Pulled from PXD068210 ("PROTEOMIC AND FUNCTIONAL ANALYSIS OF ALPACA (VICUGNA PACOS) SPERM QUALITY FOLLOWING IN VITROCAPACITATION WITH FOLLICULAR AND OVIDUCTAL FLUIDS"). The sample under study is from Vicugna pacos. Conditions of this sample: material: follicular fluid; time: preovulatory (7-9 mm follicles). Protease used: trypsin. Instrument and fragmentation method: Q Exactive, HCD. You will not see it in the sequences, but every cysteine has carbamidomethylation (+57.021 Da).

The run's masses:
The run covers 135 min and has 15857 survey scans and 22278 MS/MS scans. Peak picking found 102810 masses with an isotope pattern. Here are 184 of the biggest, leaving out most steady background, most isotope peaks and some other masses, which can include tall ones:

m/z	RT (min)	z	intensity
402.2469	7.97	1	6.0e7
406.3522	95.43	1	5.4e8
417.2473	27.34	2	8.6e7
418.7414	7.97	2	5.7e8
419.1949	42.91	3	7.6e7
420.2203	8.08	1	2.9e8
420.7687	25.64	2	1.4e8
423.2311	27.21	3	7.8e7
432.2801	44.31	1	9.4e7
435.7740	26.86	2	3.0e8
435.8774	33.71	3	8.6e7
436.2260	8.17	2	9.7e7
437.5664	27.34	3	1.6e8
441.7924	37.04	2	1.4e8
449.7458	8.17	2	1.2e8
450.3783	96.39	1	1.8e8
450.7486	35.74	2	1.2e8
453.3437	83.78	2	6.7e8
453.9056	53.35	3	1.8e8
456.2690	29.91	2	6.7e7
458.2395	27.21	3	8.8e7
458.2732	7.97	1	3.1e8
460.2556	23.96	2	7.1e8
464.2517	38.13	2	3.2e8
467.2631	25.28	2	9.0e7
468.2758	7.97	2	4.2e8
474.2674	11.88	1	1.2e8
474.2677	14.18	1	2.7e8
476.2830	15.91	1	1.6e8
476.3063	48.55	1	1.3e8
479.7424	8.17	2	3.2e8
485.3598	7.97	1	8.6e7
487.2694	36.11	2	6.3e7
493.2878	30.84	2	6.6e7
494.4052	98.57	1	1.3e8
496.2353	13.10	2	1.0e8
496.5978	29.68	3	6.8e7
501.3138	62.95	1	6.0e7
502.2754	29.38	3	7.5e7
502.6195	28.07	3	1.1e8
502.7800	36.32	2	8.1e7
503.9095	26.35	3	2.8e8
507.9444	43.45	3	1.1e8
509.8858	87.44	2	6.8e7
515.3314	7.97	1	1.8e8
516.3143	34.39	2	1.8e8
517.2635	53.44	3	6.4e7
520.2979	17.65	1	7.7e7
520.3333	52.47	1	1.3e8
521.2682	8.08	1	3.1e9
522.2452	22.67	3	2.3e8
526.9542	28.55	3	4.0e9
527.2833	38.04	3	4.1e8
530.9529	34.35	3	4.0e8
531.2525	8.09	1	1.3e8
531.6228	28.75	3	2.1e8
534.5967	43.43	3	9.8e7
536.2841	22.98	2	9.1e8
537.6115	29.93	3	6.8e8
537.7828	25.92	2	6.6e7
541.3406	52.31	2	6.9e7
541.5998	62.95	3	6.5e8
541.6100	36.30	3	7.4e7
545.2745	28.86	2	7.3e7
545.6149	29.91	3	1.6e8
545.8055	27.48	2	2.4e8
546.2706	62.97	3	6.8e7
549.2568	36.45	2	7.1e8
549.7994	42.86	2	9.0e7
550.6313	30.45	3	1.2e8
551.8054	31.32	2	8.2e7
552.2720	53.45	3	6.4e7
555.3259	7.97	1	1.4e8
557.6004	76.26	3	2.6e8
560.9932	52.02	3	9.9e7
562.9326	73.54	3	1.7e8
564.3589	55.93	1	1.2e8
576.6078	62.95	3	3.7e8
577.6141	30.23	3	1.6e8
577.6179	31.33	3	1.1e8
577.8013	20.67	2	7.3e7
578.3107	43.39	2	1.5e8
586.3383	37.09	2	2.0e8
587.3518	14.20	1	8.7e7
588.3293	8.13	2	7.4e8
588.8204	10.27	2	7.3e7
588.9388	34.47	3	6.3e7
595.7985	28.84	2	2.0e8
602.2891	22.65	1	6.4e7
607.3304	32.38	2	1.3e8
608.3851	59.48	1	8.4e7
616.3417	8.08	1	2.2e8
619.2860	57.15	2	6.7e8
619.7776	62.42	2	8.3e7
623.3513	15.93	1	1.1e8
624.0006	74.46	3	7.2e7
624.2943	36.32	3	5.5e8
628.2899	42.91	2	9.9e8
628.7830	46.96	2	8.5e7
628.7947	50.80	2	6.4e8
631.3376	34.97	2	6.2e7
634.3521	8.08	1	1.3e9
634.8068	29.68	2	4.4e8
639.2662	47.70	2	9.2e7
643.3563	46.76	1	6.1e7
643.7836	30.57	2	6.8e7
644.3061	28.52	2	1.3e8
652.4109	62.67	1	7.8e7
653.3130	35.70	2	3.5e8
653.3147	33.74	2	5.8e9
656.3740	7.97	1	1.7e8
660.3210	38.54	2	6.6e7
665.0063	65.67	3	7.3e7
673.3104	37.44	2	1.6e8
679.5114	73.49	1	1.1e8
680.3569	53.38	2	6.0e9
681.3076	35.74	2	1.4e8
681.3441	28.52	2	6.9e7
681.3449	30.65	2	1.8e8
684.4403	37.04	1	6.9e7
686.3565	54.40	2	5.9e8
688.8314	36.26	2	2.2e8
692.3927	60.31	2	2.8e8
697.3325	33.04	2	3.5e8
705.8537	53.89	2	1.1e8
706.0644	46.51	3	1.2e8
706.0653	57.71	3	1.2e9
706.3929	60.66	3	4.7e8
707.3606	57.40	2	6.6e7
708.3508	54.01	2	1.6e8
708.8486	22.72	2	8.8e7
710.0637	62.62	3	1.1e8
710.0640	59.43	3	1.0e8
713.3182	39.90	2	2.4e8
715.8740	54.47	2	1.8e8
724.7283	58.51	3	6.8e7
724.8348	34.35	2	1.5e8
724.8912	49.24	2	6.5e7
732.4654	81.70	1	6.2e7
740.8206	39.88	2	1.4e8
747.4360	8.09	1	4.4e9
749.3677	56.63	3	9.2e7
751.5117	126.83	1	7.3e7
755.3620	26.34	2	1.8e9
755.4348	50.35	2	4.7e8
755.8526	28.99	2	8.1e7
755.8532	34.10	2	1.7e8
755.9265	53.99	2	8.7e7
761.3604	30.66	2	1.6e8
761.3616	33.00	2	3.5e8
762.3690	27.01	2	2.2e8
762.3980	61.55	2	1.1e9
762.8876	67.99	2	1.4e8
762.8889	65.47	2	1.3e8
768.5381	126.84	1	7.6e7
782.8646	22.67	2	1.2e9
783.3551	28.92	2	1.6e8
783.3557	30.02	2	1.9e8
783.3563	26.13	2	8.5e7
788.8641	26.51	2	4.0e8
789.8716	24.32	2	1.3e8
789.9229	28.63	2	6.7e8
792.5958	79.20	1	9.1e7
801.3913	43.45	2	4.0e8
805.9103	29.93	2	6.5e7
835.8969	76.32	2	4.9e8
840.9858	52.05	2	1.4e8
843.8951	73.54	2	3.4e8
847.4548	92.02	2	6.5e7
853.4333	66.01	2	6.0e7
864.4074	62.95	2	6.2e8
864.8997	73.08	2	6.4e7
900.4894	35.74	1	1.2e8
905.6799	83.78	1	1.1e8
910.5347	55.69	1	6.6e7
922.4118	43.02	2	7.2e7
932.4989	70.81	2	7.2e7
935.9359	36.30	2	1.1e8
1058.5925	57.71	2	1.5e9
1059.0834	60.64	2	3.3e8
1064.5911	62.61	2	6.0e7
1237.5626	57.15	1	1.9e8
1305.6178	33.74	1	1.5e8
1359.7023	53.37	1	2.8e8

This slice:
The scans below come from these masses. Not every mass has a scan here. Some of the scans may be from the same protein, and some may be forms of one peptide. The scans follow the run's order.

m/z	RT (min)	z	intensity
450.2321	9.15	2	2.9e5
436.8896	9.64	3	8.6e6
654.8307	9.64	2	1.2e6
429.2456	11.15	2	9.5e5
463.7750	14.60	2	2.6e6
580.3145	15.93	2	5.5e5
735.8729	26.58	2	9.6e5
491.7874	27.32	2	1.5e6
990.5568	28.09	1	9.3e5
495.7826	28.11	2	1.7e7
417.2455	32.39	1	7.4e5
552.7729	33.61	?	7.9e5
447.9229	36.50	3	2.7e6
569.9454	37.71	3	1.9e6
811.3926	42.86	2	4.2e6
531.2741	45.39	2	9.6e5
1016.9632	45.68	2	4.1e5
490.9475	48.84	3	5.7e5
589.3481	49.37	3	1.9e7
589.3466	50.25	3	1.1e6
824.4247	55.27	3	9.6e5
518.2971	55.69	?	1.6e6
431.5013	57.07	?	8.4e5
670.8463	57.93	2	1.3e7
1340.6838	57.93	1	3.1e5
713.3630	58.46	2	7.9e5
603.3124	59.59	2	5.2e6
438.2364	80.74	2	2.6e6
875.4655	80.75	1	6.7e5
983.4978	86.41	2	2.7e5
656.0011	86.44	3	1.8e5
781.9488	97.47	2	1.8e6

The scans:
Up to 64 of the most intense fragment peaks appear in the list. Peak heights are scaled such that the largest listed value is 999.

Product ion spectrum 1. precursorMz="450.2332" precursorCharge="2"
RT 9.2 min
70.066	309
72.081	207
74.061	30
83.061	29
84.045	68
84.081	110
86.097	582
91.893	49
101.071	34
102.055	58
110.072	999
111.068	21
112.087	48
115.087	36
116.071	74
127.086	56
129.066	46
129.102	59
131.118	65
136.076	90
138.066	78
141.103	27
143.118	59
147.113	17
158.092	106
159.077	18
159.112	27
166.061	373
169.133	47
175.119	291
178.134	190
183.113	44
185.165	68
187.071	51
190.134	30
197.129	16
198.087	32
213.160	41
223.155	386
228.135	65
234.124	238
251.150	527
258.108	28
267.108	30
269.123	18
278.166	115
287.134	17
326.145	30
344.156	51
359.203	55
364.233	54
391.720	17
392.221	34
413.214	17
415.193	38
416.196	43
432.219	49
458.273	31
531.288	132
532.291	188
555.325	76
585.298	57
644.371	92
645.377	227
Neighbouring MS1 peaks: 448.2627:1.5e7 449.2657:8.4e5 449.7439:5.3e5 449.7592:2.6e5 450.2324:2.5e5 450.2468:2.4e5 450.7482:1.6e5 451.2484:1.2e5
Rank 1: AGSVPESPR, probability 30%
Protein: Fibrinogen alpha chain (FGA, A0A6J0AUI1), if the peptide is right
Ion assignments: P immonium = 70.066; y1 = 175.119; V immonium = 72.081; y1-NH3 = 158.092; E-H2O immonium = 84.045; E immonium = 102.055; y5 = 585.298; y3 = 359.203; R-NH3 immonium = 112.087; b2 = 129.066; a2 = 101.071; b3-H2O = 198.087

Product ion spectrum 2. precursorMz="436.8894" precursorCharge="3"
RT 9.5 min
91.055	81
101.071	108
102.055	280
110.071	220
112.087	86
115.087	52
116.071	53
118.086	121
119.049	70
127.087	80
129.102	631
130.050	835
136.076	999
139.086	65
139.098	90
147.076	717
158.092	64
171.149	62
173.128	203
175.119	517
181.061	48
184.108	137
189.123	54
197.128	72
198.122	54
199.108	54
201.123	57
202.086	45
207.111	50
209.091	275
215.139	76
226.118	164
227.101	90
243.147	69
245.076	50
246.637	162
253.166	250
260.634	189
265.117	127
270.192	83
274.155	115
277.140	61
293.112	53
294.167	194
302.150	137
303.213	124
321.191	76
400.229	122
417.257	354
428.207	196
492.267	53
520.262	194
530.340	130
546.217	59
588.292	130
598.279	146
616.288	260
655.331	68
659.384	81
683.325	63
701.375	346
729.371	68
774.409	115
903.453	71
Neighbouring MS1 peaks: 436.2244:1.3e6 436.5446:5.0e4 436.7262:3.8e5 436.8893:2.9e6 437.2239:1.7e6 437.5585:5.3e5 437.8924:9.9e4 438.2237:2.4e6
Rank 1: NKYEDEINKR, probability 98%
Protein: Keratin, type II cytoskeletal 1 (KRT1, P04264, Homo sapiens) (or a close relative), a common contaminant
Ion assignments: Y immonium = 136.076; y1 = 175.119; y3 = 417.257; E immonium = 102.055; b2-NH3 = 226.118; y4 = 530.340; y2 = 303.213; y3-NH3 = 400.229; y6 = 774.409; R-NH3 immonium = 112.087; y5 = 659.384; y5-H2O++ = 321.191; y7 = 903.453; b2 = 243.147; y1-NH3 = 158.092

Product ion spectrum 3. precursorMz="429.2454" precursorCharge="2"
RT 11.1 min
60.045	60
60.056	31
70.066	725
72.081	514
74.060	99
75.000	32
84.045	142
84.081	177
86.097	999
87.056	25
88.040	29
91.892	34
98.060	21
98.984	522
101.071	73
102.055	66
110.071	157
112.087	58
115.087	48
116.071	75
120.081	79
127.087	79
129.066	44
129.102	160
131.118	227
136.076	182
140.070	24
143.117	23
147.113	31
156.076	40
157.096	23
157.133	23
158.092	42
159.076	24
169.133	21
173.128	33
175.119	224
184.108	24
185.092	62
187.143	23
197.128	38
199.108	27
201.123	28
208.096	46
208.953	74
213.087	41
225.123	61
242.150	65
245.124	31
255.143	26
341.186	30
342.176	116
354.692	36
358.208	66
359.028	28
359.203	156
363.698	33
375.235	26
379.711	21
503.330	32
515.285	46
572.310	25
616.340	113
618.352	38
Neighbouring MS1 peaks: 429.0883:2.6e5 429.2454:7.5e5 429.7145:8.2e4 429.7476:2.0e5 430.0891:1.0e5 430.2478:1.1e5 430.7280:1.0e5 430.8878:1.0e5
Rank 1: LQTGVPSR, probability 30%
Protein: Ig-like domain-containing protein (LOC116285887, A0ABM5CGA4), if the peptide is right
Ion assignments: L/I immonium = 86.097; P immonium = 70.066; V immonium = 72.081; y1 = 175.119; int. GV-CO = 129.102; y3 = 359.203; Q-NH3 immonium = 84.045; y3-NH3 = 342.176; y6 = 616.340; T immonium = 74.060; Q immonium = 101.071; b2 = 242.150; int. PS = 185.092; b2-NH3 = 225.123; S immonium = 60.045; R-NH3 immonium = 112.087; y1-NH3 = 158.092; int. VP = 197.128; y7-H2O++ = 363.698; y2-NH3 = 245.124; int. TG = 159.076; int. GV = 157.096; int. VP-CO = 169.133

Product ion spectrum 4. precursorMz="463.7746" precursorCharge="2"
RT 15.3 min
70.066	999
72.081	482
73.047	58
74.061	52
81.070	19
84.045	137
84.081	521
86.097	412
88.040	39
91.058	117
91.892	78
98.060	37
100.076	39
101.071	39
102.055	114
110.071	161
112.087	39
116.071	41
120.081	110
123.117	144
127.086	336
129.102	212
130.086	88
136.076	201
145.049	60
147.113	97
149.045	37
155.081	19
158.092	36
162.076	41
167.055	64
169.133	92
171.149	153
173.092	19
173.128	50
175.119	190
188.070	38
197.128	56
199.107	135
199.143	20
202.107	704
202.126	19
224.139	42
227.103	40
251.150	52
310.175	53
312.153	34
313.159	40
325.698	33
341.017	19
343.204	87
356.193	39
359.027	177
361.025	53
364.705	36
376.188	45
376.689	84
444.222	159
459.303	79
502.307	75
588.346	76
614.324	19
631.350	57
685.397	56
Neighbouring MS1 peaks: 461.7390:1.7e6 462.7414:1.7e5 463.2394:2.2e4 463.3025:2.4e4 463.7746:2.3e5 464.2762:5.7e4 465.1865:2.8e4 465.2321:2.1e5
Rank 1: (carb)-VVPEGVKR, probability 35% / VVPEGVK(carb)R, probability 20%
The doubt is over which residue is modified.
Protein: Complement C5 (C5, A0A6I9IAM9), if the peptide is right
Ion assignments for the leading candidate: P immonium = 70.066; K-NH3 immonium = 84.081; V immonium = 72.081; y1 = 175.119; E-H2O immonium = 84.045; E immonium = 102.055; y6++ = 343.204; y4 = 459.303; y5 = 588.346; y6 = 685.397; b2-H2O = 224.139; R-NH3 immonium = 112.087; y1-NH3 = 158.092

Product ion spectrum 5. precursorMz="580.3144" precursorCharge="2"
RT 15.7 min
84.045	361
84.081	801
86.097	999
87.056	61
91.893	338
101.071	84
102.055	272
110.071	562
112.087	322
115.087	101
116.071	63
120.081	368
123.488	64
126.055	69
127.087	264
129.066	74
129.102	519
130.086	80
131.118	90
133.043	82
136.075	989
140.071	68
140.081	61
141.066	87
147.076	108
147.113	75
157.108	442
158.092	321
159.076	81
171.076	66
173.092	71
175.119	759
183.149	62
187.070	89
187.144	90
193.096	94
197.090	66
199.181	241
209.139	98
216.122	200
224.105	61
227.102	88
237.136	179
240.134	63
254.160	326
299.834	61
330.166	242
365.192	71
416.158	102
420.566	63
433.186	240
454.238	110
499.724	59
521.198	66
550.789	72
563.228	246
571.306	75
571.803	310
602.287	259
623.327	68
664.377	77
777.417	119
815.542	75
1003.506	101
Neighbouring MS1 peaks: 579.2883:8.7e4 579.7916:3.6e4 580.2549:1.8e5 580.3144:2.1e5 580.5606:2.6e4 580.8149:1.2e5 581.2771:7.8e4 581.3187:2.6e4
Rank 1: RPQ(deam)APITGYR, probability 98%
Protein: Fibronectin (FN1, A0A6I9IDC7)
Ion assignments: L/I immonium = 86.097; Y immonium = 136.075; y1 = 175.119; y1-H2O = 157.108; b2 = 254.160; R-NH3 immonium = 112.087; y1-NH3 = 158.092; precursor-NH3++ = 571.803; b2-NH3 = 237.136; y7 = 777.417; b4 = 454.238; y9 = 1003.506; b6 = 664.377; precursor-H2O++ = 571.306; b3-H2O = 365.192

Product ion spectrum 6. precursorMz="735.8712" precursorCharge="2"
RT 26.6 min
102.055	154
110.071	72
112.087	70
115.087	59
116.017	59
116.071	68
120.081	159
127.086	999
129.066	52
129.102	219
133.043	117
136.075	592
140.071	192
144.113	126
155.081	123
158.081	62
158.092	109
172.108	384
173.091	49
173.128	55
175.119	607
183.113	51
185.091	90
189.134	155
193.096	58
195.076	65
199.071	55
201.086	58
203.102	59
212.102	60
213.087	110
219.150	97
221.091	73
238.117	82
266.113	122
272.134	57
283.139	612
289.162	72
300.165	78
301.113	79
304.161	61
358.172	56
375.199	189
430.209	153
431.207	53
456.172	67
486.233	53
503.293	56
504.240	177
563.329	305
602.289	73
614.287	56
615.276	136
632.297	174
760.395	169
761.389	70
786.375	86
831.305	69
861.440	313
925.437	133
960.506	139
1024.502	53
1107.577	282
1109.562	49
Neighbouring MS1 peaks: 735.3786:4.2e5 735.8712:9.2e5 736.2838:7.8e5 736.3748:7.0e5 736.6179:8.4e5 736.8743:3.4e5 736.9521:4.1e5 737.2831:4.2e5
Rank 1: (carb)-KQFVTSSM(ox)TINR, probability 80% / K(carb)QFVTSSM(ox)TINR, probability 10%
The doubt is over which residue is modified.
Protein: Fibrinogen alpha chain (FGA, A0A6J0AUI1)
Ion assignments for the leading candidate: b2-NH3 = 283.139; y1 = 175.119; b1 = 172.108; y8-CH4SO = 861.440; y10-CH4SO = 1107.577; int. QFV = 375.199; y9-NH3++ = 504.240; y7-CH4SO = 760.395; F immonium = 120.081; b3-NH3 = 430.209; y9-CH4SO = 960.506; y8 = 925.437; a1 = 144.113; y1-NH3 = 158.092; b2 = 300.165; y2 = 289.162; R-NH3 immonium = 112.087; y2-NH3 = 272.134; y4 = 503.293; y9 = 1024.502

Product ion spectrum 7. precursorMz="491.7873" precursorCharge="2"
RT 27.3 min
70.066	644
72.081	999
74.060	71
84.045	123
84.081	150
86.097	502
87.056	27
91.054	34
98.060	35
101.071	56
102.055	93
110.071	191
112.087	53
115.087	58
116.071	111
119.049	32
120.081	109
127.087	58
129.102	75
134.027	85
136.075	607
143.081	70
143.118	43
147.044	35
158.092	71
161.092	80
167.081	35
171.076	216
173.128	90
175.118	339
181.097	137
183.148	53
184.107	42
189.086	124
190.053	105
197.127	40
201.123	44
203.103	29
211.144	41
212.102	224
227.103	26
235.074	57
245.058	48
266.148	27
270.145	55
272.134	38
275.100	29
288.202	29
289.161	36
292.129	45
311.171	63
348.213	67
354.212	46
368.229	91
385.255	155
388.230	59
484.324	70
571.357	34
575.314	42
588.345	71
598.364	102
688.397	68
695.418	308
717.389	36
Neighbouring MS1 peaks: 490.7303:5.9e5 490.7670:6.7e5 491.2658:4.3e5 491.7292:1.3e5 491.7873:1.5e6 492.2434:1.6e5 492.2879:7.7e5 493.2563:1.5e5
Rank 1: STVPNVPIR, probability 99%
Protein: Adiponectin (ADIPOQ, A0A6I9I1D6)
Ion assignments: V immonium = 72.081; P immonium = 70.066; L/I immonium = 86.097; y1 = 175.118; y6 = 695.418; int. PN = 212.102; b2-H2O = 171.076; y3 = 385.255; b2 = 189.086; y5 = 598.364; y3-NH3 = 368.229; int. TV-CO = 173.128; a2 = 161.092; T immonium = 74.060; y1-NH3 = 158.092; y4 = 484.324; y6++ = 348.213; int. VPN = 311.171; b3-H2O = 270.145; R-NH3 immonium = 112.087; int. PI-CO = 183.148; int. TV = 201.123; int. PN-CO = 184.107; int. PI = 211.144; int. VP = 197.127; y2 = 288.202; N immonium = 87.056

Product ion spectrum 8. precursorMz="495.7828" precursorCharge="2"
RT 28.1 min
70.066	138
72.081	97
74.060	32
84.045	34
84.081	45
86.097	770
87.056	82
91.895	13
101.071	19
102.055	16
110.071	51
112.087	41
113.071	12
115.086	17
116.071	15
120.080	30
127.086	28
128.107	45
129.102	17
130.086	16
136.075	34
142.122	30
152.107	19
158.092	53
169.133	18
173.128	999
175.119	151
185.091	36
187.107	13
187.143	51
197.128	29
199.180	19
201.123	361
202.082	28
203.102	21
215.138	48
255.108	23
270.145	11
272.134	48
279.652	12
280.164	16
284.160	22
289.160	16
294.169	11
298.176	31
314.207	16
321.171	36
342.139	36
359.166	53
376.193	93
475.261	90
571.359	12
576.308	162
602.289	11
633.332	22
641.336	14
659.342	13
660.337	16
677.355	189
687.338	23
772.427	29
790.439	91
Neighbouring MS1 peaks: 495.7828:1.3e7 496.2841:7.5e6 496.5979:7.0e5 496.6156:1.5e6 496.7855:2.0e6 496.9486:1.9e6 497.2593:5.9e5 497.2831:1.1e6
Rank 1: SLLTTVSNR, probability 99%
Protein: Vitamin D-binding protein (GC, A0ABM5E801)
Ion assignments: a2 = 173.128; L/I immonium = 86.097; b2 = 201.123; y6 = 677.355; y5 = 576.308; y1 = 175.119; V immonium = 72.081; y3 = 376.193; y7 = 790.439; y4 = 475.261; N immonium = 87.056; y1-NH3 = 158.092; y3-NH3 = 359.166; int. LT-CO = 187.143; y2-NH3 = 272.134; int. LT = 215.138; R-NH3 immonium = 112.087; int. TT-H2O = 185.091; T immonium = 74.060; y7-H2O = 772.427; int. LT-H2O = 197.128; int. SN = 202.082; int. TT = 203.102; b3 = 314.207; y2 = 289.160; int. VS = 187.107; y6-H2O = 659.342; y5-H2O++ = 279.652

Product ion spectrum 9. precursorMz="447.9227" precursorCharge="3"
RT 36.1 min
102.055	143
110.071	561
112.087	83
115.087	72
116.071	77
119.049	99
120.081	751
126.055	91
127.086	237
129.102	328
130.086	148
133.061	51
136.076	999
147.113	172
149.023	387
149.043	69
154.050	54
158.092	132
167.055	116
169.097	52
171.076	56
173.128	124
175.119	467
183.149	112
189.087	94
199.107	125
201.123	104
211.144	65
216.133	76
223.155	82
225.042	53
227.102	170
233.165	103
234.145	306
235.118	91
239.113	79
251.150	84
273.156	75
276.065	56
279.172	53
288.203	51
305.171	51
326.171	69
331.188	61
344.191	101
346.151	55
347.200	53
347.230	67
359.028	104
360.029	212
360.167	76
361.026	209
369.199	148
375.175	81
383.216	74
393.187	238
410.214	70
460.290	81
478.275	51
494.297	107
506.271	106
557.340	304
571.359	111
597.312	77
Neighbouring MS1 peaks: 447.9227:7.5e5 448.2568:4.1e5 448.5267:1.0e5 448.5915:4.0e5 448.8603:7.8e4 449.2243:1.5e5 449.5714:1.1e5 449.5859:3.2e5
Rank 1: K(carb)THIPEVFLSK, probability 85%
Protein: Vitamin D-binding protein (GC, A0ABM5E801)
Ion assignments: F immonium = 120.081; H immonium = 110.071; y1-H2O = 129.102; y2 = 234.145; b3-NH3 = 393.187; y1 = 147.113; y1-NH3 = 130.086; E immonium = 102.055; y4 = 494.297; b4-NH3 = 506.271; y2-H2O = 216.133; b2 = 273.156; b3 = 410.214; int. PEV = 326.171; y3 = 347.230

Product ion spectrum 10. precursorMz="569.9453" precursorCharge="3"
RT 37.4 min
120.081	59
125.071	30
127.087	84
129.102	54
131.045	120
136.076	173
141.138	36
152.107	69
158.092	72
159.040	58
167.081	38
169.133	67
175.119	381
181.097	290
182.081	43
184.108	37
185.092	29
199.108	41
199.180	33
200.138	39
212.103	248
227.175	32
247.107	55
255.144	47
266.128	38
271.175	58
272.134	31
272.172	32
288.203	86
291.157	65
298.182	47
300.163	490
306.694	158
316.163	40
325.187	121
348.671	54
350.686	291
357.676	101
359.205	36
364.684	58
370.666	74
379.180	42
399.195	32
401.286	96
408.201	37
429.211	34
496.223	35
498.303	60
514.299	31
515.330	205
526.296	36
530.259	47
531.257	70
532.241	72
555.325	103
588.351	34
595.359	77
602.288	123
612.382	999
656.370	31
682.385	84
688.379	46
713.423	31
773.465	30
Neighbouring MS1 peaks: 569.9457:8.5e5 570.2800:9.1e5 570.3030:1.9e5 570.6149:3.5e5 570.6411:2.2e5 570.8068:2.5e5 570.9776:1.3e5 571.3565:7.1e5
Rank 1: VTSGHTTTTRRSCSR isolated at M+1, probability 45%
Protein: Fibrinogen alpha chain (FGA, A0A6J0AUI1), if the peptide is right
Ion assignments: y1 = 175.119; y1-NH3 = 158.092

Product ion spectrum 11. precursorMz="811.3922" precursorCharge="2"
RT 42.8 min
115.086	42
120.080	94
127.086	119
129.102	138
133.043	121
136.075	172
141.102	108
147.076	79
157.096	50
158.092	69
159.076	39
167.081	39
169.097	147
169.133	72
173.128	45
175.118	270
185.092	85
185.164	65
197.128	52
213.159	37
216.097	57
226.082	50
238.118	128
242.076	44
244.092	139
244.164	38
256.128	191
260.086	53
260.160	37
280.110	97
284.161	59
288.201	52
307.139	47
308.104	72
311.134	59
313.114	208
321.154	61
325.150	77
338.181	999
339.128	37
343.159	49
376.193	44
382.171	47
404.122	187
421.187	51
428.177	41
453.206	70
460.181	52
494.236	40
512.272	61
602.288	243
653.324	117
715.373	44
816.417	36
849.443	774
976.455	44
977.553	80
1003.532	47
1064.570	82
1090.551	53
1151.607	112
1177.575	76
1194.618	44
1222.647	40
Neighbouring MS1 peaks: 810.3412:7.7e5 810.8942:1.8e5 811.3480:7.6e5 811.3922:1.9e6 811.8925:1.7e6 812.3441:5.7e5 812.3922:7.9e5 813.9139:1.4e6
Rank 1: unassigned

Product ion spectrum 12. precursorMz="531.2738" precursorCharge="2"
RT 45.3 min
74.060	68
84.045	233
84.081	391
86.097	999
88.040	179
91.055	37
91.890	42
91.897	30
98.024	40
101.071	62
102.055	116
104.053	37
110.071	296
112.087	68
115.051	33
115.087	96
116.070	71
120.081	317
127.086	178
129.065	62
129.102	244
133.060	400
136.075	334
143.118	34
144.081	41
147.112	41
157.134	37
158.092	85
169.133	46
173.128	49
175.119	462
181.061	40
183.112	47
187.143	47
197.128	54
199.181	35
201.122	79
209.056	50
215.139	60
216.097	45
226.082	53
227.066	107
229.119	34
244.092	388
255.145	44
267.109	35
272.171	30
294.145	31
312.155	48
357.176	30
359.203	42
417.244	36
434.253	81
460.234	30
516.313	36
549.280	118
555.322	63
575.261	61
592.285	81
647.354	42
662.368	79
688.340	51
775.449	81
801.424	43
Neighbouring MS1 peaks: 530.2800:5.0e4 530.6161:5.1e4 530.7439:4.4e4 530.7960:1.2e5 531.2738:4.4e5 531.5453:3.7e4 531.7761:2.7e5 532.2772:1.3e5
Rank 1: DQLIDMK(carb)R, probability 80%
Protein: Fibrinogen alpha chain (FGA, A0A6J0AUI1), if the peptide is right
Ion assignments: L/I immonium = 86.097; y1 = 175.119; b2 = 244.092; Q-NH3 immonium = 84.045; a1 = 88.040; b2-NH3 = 227.066; y1-NH3 = 158.092; y4 = 592.285; R-NH3 immonium = 112.087; Q immonium = 101.071; y4-NH3 = 575.261; b2-H2O = 226.082; y5-NH3 = 688.340; a2 = 216.097; y6-NH3 = 801.424; M immonium = 104.053; b3 = 357.176; y3-NH3 = 460.234

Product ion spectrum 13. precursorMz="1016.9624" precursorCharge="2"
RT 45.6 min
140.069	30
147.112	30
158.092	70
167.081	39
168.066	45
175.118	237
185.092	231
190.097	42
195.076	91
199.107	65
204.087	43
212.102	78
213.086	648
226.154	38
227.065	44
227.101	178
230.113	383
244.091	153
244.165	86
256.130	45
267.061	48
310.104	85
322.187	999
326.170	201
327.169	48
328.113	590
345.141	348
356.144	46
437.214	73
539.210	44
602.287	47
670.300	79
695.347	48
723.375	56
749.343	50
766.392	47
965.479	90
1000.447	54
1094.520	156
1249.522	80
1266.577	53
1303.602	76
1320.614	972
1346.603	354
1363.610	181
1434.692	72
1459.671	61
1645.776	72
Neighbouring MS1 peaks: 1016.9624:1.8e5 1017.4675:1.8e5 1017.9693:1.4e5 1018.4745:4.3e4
Rank 1: TQDPDLPEENQASK(carb)DFR, probability 55%
Protein: Complement C5 (C5, A0A6I9IAM9), if the peptide is right
Ion assignments: y2 = 322.187; b2-NH3 = 213.086; b3-NH3 = 328.113; b2 = 230.113; y11-NH3 = 1346.603; b3 = 345.141; y1 = 175.118; int. PDL = 326.170; y11 = 1363.610; int. PE = 227.101; int. QD = 244.091; b11-H2O = 1249.522; b6 = 670.300; b2-H2O = 212.102; y3 = 437.214; y1-NH3 = 158.092; int. PE-CO = 199.107; y12-NH3 = 1459.671; y10 = 1266.577; b7-H2O = 749.343; y5 = 695.347; y6 = 766.392; int. PEE = 356.144; b5-H2O = 539.210

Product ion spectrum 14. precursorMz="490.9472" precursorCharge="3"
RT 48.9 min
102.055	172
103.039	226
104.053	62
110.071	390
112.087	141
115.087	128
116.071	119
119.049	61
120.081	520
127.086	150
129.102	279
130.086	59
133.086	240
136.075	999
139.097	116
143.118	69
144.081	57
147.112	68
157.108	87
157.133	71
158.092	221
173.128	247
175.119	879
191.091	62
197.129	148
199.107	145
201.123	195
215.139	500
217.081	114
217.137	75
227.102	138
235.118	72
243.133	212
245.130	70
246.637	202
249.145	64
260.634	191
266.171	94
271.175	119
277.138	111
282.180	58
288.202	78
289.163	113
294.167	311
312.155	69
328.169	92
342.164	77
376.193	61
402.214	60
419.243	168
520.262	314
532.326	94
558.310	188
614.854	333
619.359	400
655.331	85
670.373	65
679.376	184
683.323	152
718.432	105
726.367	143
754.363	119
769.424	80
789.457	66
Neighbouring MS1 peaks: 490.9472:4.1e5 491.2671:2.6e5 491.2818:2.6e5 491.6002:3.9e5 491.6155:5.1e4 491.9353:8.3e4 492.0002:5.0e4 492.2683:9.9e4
Rank 1: IEISELNRVIQ(deam)R, probability 60% / IEISELN(deam)RVIQR, probability 10%
The doubt is over which residue is modified.
Protein: Keratin, type II cytoskeletal 1 (KRT1, P04264, Homo sapiens) (or a close relative), a common contaminant, if the peptide is right
Ion assignments for the leading candidate: y1 = 175.119; a2 = 215.139; y10++ = 614.854; y1-NH3 = 158.092; b2 = 243.133; y9++ = 558.310; y11++ = 679.376; E immonium = 102.055; R-NH3 immonium = 112.087; y1-H2O = 157.108; y6-NH3 = 769.424; y11-H2O++ = 670.373

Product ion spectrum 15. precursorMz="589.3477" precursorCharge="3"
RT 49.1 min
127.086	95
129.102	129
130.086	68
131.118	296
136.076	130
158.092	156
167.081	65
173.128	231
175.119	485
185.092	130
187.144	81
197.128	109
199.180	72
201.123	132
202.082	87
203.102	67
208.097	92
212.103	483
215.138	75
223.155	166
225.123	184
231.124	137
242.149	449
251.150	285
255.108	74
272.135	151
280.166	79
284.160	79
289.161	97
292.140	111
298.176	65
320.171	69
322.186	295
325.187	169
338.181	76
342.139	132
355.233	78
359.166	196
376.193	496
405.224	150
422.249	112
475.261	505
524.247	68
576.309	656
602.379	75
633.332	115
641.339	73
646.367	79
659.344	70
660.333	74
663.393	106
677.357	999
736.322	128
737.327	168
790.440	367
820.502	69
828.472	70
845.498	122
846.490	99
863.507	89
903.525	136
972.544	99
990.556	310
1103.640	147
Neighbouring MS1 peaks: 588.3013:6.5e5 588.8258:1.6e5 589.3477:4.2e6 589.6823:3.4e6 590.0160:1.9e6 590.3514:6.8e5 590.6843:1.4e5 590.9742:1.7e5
Against scan 8, this peptide measures about 775.47 Da heavier. Shared peaks include that scan's y1, y2, y3, y4, y5, y6 and y7.
Rank 1: LQLK(carb)HLSLLTTVSNR, probability 90%
Protein: Vitamin D-binding protein (GC, A0ABM5E801)
Ion assignments: y6 = 677.357; y5 = 576.309; y4 = 475.261; y3 = 376.193; y1 = 175.119; b2 = 242.149; y7 = 790.440; y9 = 990.556; int. HL = 251.150; int. LS-CO = 173.128; y3-NH3 = 359.166; b2-NH3 = 225.123; int. HL-CO = 223.155; y1-NH3 = 158.092; y2-NH3 = 272.135; y10 = 1103.640; y8 = 903.525; int. LS = 201.123; int. TT-H2O = 185.092; b7-H2O = 845.498; int. LK(carb)H = 422.249; int. LT-H2O = 197.128; b5 = 663.393; y9-H2O = 972.544; y2 = 289.161; b7 = 863.507; int. SN = 202.082; int. LT-CO = 187.144; b5-NH3 = 646.367; b3 = 355.233; int. HLS = 338.181; int. LT = 215.138; y6-NH3 = 660.333; y6-H2O = 659.344; int. HLS-H2O = 320.171; int. TT = 203.102

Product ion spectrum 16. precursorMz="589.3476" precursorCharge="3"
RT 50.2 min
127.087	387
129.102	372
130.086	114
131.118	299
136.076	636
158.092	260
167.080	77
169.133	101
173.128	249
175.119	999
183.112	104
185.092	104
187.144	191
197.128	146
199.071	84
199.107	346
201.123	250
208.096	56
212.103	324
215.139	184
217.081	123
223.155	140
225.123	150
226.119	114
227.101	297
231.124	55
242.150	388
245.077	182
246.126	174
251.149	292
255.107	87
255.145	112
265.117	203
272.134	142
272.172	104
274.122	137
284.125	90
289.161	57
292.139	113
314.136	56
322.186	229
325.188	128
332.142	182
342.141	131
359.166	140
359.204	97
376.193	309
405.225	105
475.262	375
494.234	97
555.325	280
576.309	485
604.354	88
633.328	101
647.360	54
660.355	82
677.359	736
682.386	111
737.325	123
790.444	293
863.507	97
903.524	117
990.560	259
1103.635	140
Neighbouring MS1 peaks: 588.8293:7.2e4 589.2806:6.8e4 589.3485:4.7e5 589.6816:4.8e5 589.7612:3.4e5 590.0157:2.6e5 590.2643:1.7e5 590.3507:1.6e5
Same precursor as scan 15. Recurring here: scan 15's y3, y4, y5, y6, y7, y8, y9 and y10.
Rank 1: LQLK(carb)HLSLLTTVSNR, probability 90%
Protein: Vitamin D-binding protein (GC, A0ABM5E801)
Ion assignments: y1 = 175.119; y6 = 677.359; y5 = 576.309; b2 = 242.150; y4 = 475.262; y3 = 376.193; y7 = 790.444; y1-NH3 = 158.092; y9 = 990.560; b2-NH3 = 225.123; y2-NH3 = 272.134; y3-NH3 = 359.166; y10 = 1103.635; y8 = 903.524; b7 = 863.507; y2 = 289.161

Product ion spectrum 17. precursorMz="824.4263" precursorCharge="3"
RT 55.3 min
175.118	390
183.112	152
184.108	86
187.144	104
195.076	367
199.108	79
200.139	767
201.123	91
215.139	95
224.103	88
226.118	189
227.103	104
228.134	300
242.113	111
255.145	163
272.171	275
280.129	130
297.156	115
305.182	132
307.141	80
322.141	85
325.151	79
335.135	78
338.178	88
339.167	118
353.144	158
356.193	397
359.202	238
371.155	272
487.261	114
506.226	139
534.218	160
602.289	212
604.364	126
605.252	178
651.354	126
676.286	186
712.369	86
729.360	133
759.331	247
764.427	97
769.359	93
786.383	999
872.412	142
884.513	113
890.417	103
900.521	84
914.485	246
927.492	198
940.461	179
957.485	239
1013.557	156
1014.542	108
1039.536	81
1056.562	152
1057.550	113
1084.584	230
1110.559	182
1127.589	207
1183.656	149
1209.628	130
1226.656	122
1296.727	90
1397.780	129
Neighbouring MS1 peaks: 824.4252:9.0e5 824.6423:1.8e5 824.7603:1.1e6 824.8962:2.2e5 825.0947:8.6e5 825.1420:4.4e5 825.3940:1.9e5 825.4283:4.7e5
Rank 1: not identified

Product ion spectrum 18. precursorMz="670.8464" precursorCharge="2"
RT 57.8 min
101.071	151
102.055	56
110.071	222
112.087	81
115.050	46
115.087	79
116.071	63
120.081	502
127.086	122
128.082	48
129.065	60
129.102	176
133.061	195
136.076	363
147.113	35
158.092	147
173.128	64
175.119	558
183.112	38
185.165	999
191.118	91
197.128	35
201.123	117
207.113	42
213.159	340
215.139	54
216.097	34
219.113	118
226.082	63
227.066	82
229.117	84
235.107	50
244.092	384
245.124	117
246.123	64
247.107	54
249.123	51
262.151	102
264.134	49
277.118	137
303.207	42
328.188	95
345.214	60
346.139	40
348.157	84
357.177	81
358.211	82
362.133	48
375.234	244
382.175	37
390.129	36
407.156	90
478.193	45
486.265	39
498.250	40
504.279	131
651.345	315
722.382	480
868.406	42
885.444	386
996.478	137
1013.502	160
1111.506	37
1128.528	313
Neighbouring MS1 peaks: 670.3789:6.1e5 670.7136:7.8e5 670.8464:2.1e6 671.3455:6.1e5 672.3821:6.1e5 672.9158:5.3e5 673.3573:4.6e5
Rank 1: VLDQYAFELSR, probability 99%
Protein: Vitamin D-binding protein (GC, A0ABM5E801)
Ion assignments: a2 = 185.165; y1 = 175.119; F immonium = 120.081; y6 = 722.382; y7 = 885.444; int. DQ = 244.092; Y immonium = 136.076; b2 = 213.159; y5 = 651.345; y9 = 1128.528; y3 = 375.234; y8 = 1013.502; Q immonium = 101.071; y1-NH3 = 158.092; y8-NH3 = 996.478; int. FE = 277.118; y4 = 504.279; int. AF = 219.113; int. LS = 201.123; y2-NH3 = 245.124; y2 = 262.151; b3 = 328.188; int. AF-CO = 191.118; int. DQY = 407.156; int. LD = 229.117; int. AFE = 348.157; y3-NH3 = 358.211; int. LDQ = 357.177; R-NH3 immonium = 112.087; int. LS-CO = 173.128; E immonium = 102.055; int. FE-CO = 249.123; int. YA = 235.107; int. DQYA = 478.193; int. YA-CO = 207.113; y8-H2O++ = 498.250; y4-H2O = 486.265; int. LS-H2O = 183.112; y9-NH3 = 1111.506; int. YAF = 382.175; int. DQ-CO = 216.097

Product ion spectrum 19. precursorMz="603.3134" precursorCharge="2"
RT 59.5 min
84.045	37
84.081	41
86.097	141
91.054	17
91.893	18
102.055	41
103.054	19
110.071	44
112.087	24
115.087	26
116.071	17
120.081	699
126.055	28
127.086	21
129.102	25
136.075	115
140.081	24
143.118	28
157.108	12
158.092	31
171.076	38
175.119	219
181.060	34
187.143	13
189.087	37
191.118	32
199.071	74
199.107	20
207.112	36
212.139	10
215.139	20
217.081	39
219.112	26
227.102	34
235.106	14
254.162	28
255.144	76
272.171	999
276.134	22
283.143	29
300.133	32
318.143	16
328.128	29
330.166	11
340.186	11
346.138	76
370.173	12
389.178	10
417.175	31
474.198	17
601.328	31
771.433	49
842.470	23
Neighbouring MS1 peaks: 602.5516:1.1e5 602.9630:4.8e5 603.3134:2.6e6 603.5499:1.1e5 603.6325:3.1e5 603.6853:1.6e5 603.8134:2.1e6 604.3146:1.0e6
Rank 1: ESFAGITLDPR, probability 99%
Protein: Complement C5 (C5, A0A6I9IAM9)
Ion assignments: y2 = 272.171; F immonium = 120.081; y1 = 175.119; L/I immonium = 86.097; y2-NH3 = 255.144; b3-H2O = 346.138; b2-H2O = 199.071; y7 = 771.433; a1 = 102.055; b2 = 217.081; a2 = 189.087; E-H2O immonium = 84.045; int. SF-CO = 207.112; int. FA-CO = 191.118; b4-H2O = 417.175; y5 = 601.328; y1-NH3 = 158.092; y2-H2O = 254.162; int. FA = 219.112; R-NH3 immonium = 112.087; y8 = 842.470; int. FAG = 276.134; int. IT = 215.139; b5-H2O = 474.198; int. SF = 235.106; int. IT-CO = 187.143; y3-NH3 = 370.173; y1-H2O = 157.108; int. TLD = 330.166

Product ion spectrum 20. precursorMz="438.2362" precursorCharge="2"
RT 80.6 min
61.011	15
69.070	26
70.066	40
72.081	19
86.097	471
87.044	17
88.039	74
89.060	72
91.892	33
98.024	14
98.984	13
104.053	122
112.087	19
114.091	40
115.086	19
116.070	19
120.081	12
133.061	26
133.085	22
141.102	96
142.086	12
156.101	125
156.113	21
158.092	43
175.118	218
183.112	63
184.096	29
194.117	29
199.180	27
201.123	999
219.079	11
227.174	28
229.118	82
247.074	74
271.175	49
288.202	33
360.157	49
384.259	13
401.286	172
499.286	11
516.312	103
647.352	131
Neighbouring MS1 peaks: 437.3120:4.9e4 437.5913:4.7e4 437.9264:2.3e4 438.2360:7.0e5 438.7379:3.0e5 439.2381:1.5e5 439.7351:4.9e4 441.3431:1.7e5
Rank 1: DIMDLLR, probability 98%
Protein: Fibrinogen alpha chain (FGA, A0A6J0AUI1)
Ion assignments: a2 = 201.123; L/I immonium = 86.097; y1 = 175.118; y3 = 401.286; y5 = 647.352; M immonium = 104.053; y4 = 516.312; b2 = 229.118; int. MD = 247.074; a1 = 88.039; b3 = 360.157; y2-NH3 = 271.175; y1-NH3 = 158.092; y2 = 288.202; int. LL = 227.174; int. LL-CO = 199.180; R-NH3 immonium = 112.087; y3-NH3 = 384.259; int. MD-CO = 219.079; y4-NH3 = 499.286

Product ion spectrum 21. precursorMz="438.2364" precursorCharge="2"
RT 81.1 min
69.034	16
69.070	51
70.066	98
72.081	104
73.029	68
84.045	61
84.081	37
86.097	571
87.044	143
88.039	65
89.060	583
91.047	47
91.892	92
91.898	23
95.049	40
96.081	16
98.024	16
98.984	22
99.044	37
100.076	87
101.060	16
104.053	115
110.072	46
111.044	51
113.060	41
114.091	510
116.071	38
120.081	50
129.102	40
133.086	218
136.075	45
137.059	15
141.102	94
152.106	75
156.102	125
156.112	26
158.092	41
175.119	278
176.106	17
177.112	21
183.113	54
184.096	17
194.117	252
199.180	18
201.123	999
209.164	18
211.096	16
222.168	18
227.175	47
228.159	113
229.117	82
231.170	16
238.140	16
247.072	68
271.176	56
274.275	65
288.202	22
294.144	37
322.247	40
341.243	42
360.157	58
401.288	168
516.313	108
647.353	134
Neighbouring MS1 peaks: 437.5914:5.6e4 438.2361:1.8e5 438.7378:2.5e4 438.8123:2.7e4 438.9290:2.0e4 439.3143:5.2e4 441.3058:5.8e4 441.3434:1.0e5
Same precursor as scan 20. The peaks in common include that scan's b2, b3, y1, y2, y3, y4 and y5.
Rank 1: DIMDLLR, probability 70%
Protein: Fibrinogen alpha chain (FGA, A0A6J0AUI1), if the peptide is right
Ion assignments: a2 = 201.123; L/I immonium = 86.097; y1 = 175.119; y3 = 401.288; y5 = 647.353; M immonium = 104.053; y4 = 516.313; b2 = 229.117; int. MD = 247.072; a1 = 88.039; b3 = 360.157; y2-NH3 = 271.176; int. LL = 227.175; y1-NH3 = 158.092; y2 = 288.202; int. LL-CO = 199.180

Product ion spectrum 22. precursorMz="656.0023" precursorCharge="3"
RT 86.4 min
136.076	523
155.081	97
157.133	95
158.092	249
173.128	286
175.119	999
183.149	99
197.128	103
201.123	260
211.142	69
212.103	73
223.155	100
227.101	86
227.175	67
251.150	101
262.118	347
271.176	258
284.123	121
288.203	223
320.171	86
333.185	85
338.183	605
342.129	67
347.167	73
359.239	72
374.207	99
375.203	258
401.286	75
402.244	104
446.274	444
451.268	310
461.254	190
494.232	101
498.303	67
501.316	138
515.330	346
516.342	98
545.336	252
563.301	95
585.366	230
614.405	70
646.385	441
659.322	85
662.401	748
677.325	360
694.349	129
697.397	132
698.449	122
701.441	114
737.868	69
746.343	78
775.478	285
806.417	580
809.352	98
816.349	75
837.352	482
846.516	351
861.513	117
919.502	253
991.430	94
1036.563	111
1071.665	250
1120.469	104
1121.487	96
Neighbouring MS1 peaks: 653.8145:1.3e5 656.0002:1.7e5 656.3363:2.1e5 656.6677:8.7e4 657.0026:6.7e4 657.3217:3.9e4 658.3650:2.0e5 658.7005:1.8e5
Rank 1: (pyro)-QLVHTDCPGEALFNLLR, probability 99%
Protein: N-acetylmuramoyl-L-alanine amidase (PGLYRP2, A0A6J3BJA3)
Ion assignments: y1 = 175.119; y5 = 662.401; int. VHT = 338.183; b7 = 837.352; b6 = 677.325; y7 = 846.516; y4 = 515.330; int. LVHT = 451.268; y6 = 775.478; int. LFN = 375.203; y2-NH3 = 271.176; y1-NH3 = 158.092; y2 = 288.203; b4 = 461.254; int. PGE = 284.123; b10 = 1120.469; a2 = 197.128; b9 = 991.430; int. VHT-H2O = 320.171; y3 = 401.286; y4-NH3 = 498.303

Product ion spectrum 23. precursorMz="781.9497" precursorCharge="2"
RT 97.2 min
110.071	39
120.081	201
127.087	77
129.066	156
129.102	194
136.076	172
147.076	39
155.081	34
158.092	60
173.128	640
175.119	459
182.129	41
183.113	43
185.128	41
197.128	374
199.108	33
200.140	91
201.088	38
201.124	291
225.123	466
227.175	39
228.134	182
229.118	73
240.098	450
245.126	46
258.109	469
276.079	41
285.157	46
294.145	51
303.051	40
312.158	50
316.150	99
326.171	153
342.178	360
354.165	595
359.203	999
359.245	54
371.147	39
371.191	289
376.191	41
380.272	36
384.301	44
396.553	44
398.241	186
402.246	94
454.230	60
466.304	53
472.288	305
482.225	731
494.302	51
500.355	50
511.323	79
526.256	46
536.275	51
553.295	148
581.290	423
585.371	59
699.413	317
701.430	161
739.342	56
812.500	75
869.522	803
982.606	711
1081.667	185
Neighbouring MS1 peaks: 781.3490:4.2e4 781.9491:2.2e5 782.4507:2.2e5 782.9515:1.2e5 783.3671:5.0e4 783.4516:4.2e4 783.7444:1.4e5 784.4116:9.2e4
Rank 1: (pyro)-QLEQVIGINLLPSR, probability 99%
Protein: Fibrinogen alpha chain (FGA, A0A6J0AUI1)
Ion assignments: y3 = 359.203; y8 = 869.522; b4 = 482.225; y9 = 982.606; b3 = 354.165; int. EQ = 258.109; b2 = 225.123; y1 = 175.119; int. EQ-H2O = 240.098; b5 = 581.290; a2 = 197.128; y3-NH3 = 342.178; y6 = 699.413; y4 = 472.288; int. LEQ = 371.191; y7-NH3++ = 398.241; y10 = 1081.667; int. QV = 228.134; a3 = 326.171; a5 = 553.295; int. QV-CO = 200.140; y7 = 812.500; y1-NH3 = 158.092; a4 = 454.230; y5 = 585.371; y2-NH3 = 245.126; int. GIN = 285.157; int. LL = 227.175

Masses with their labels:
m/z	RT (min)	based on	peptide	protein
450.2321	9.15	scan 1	AGSVPESPR (only a guess)	FGA, if the peptide is right
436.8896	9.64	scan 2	NKYEDEINKR	KRT1 of Homo sapiens (or a close relative), a contaminant
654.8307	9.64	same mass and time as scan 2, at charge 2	NKYEDEINKR	KRT1 of Homo sapiens (or a close relative), a contaminant
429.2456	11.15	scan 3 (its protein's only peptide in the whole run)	LQTGVPSR (only a guess)	Ig-like domain-containing protein (A0ABM5CGA4), if the peptide is right (rests on one peptide)
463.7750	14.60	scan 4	(carb)-VVPEGVKR (only a guess)	Complement C5 (A0A6I9IAM9), if the peptide is right
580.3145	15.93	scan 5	RPQ(deam)APITGYR	FN1
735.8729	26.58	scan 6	(carb)-KQFVTSSM(ox)TINR (site uncertain)	FGA
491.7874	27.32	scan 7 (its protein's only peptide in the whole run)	STVPNVPIR	ADIPOQ (rests on one peptide)
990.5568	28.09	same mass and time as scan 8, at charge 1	SLLTTVSNR	Vitamin D-binding protein (A0ABM5E801)
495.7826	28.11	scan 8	SLLTTVSNR	Vitamin D-binding protein (A0ABM5E801)
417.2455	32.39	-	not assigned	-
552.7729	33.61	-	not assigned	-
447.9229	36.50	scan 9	K(carb)THIPEVFLSK	Vitamin D-binding protein (A0ABM5E801)
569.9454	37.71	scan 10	VTSGHTTTTRRSCSR isolated at M+1 (only a guess)	FGA, if the peptide is right
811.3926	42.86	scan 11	not assigned	-
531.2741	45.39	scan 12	DQLIDMK(carb)R (uncertain)	FGA, if the peptide is right
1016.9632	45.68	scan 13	TQDPDLPEENQASK(carb)DFR (uncertain)	Complement C5 (A0A6I9IAM9), if the peptide is right
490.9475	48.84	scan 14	IEISELNRVIQ(deam)R (uncertain)	KRT1 of Homo sapiens (or a close relative), a contaminant, if the peptide is right
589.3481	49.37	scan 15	LQLK(carb)HLSLLTTVSNR	Vitamin D-binding protein (A0ABM5E801)
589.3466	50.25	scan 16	LQLK(carb)HLSLLTTVSNR	Vitamin D-binding protein (A0ABM5E801)
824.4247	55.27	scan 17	not assigned	-
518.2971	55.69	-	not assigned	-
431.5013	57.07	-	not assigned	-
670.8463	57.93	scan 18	VLDQYAFELSR	Vitamin D-binding protein (A0ABM5E801)
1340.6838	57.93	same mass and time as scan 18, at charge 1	VLDQYAFELSR	Vitamin D-binding protein (A0ABM5E801)
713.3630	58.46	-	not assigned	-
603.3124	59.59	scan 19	ESFAGITLDPR	Complement C5 (A0A6I9IAM9)
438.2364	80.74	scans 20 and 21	DIMDLLR	FGA
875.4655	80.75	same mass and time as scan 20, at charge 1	DIMDLLR	FGA
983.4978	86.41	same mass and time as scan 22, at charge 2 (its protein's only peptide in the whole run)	(pyro)-QLVHTDCPGEALFNLLR	PGLYRP2 (rests on one peptide)
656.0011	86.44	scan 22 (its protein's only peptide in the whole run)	(pyro)-QLVHTDCPGEALFNLLR	PGLYRP2 (rests on one peptide)
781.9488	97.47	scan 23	(pyro)-QLEQVIGINLLPSR	FGA

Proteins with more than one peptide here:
- Scans 6, 20 and 23: 3 peptides of Fibrinogen alpha chain (FGA, A0A6J0AUI1). These scans cover residues 136-142, 231-244 and 619-630 of its 907 residues. Scans 1, 10, 12 and 21 may belong here too.
- Scans 8, 9, 15, 16 and 18: 4 peptides of Vitamin D-binding protein (GC, A0ABM5E801). These scans cover residues 160-174 and 298-319 of its 429 residues.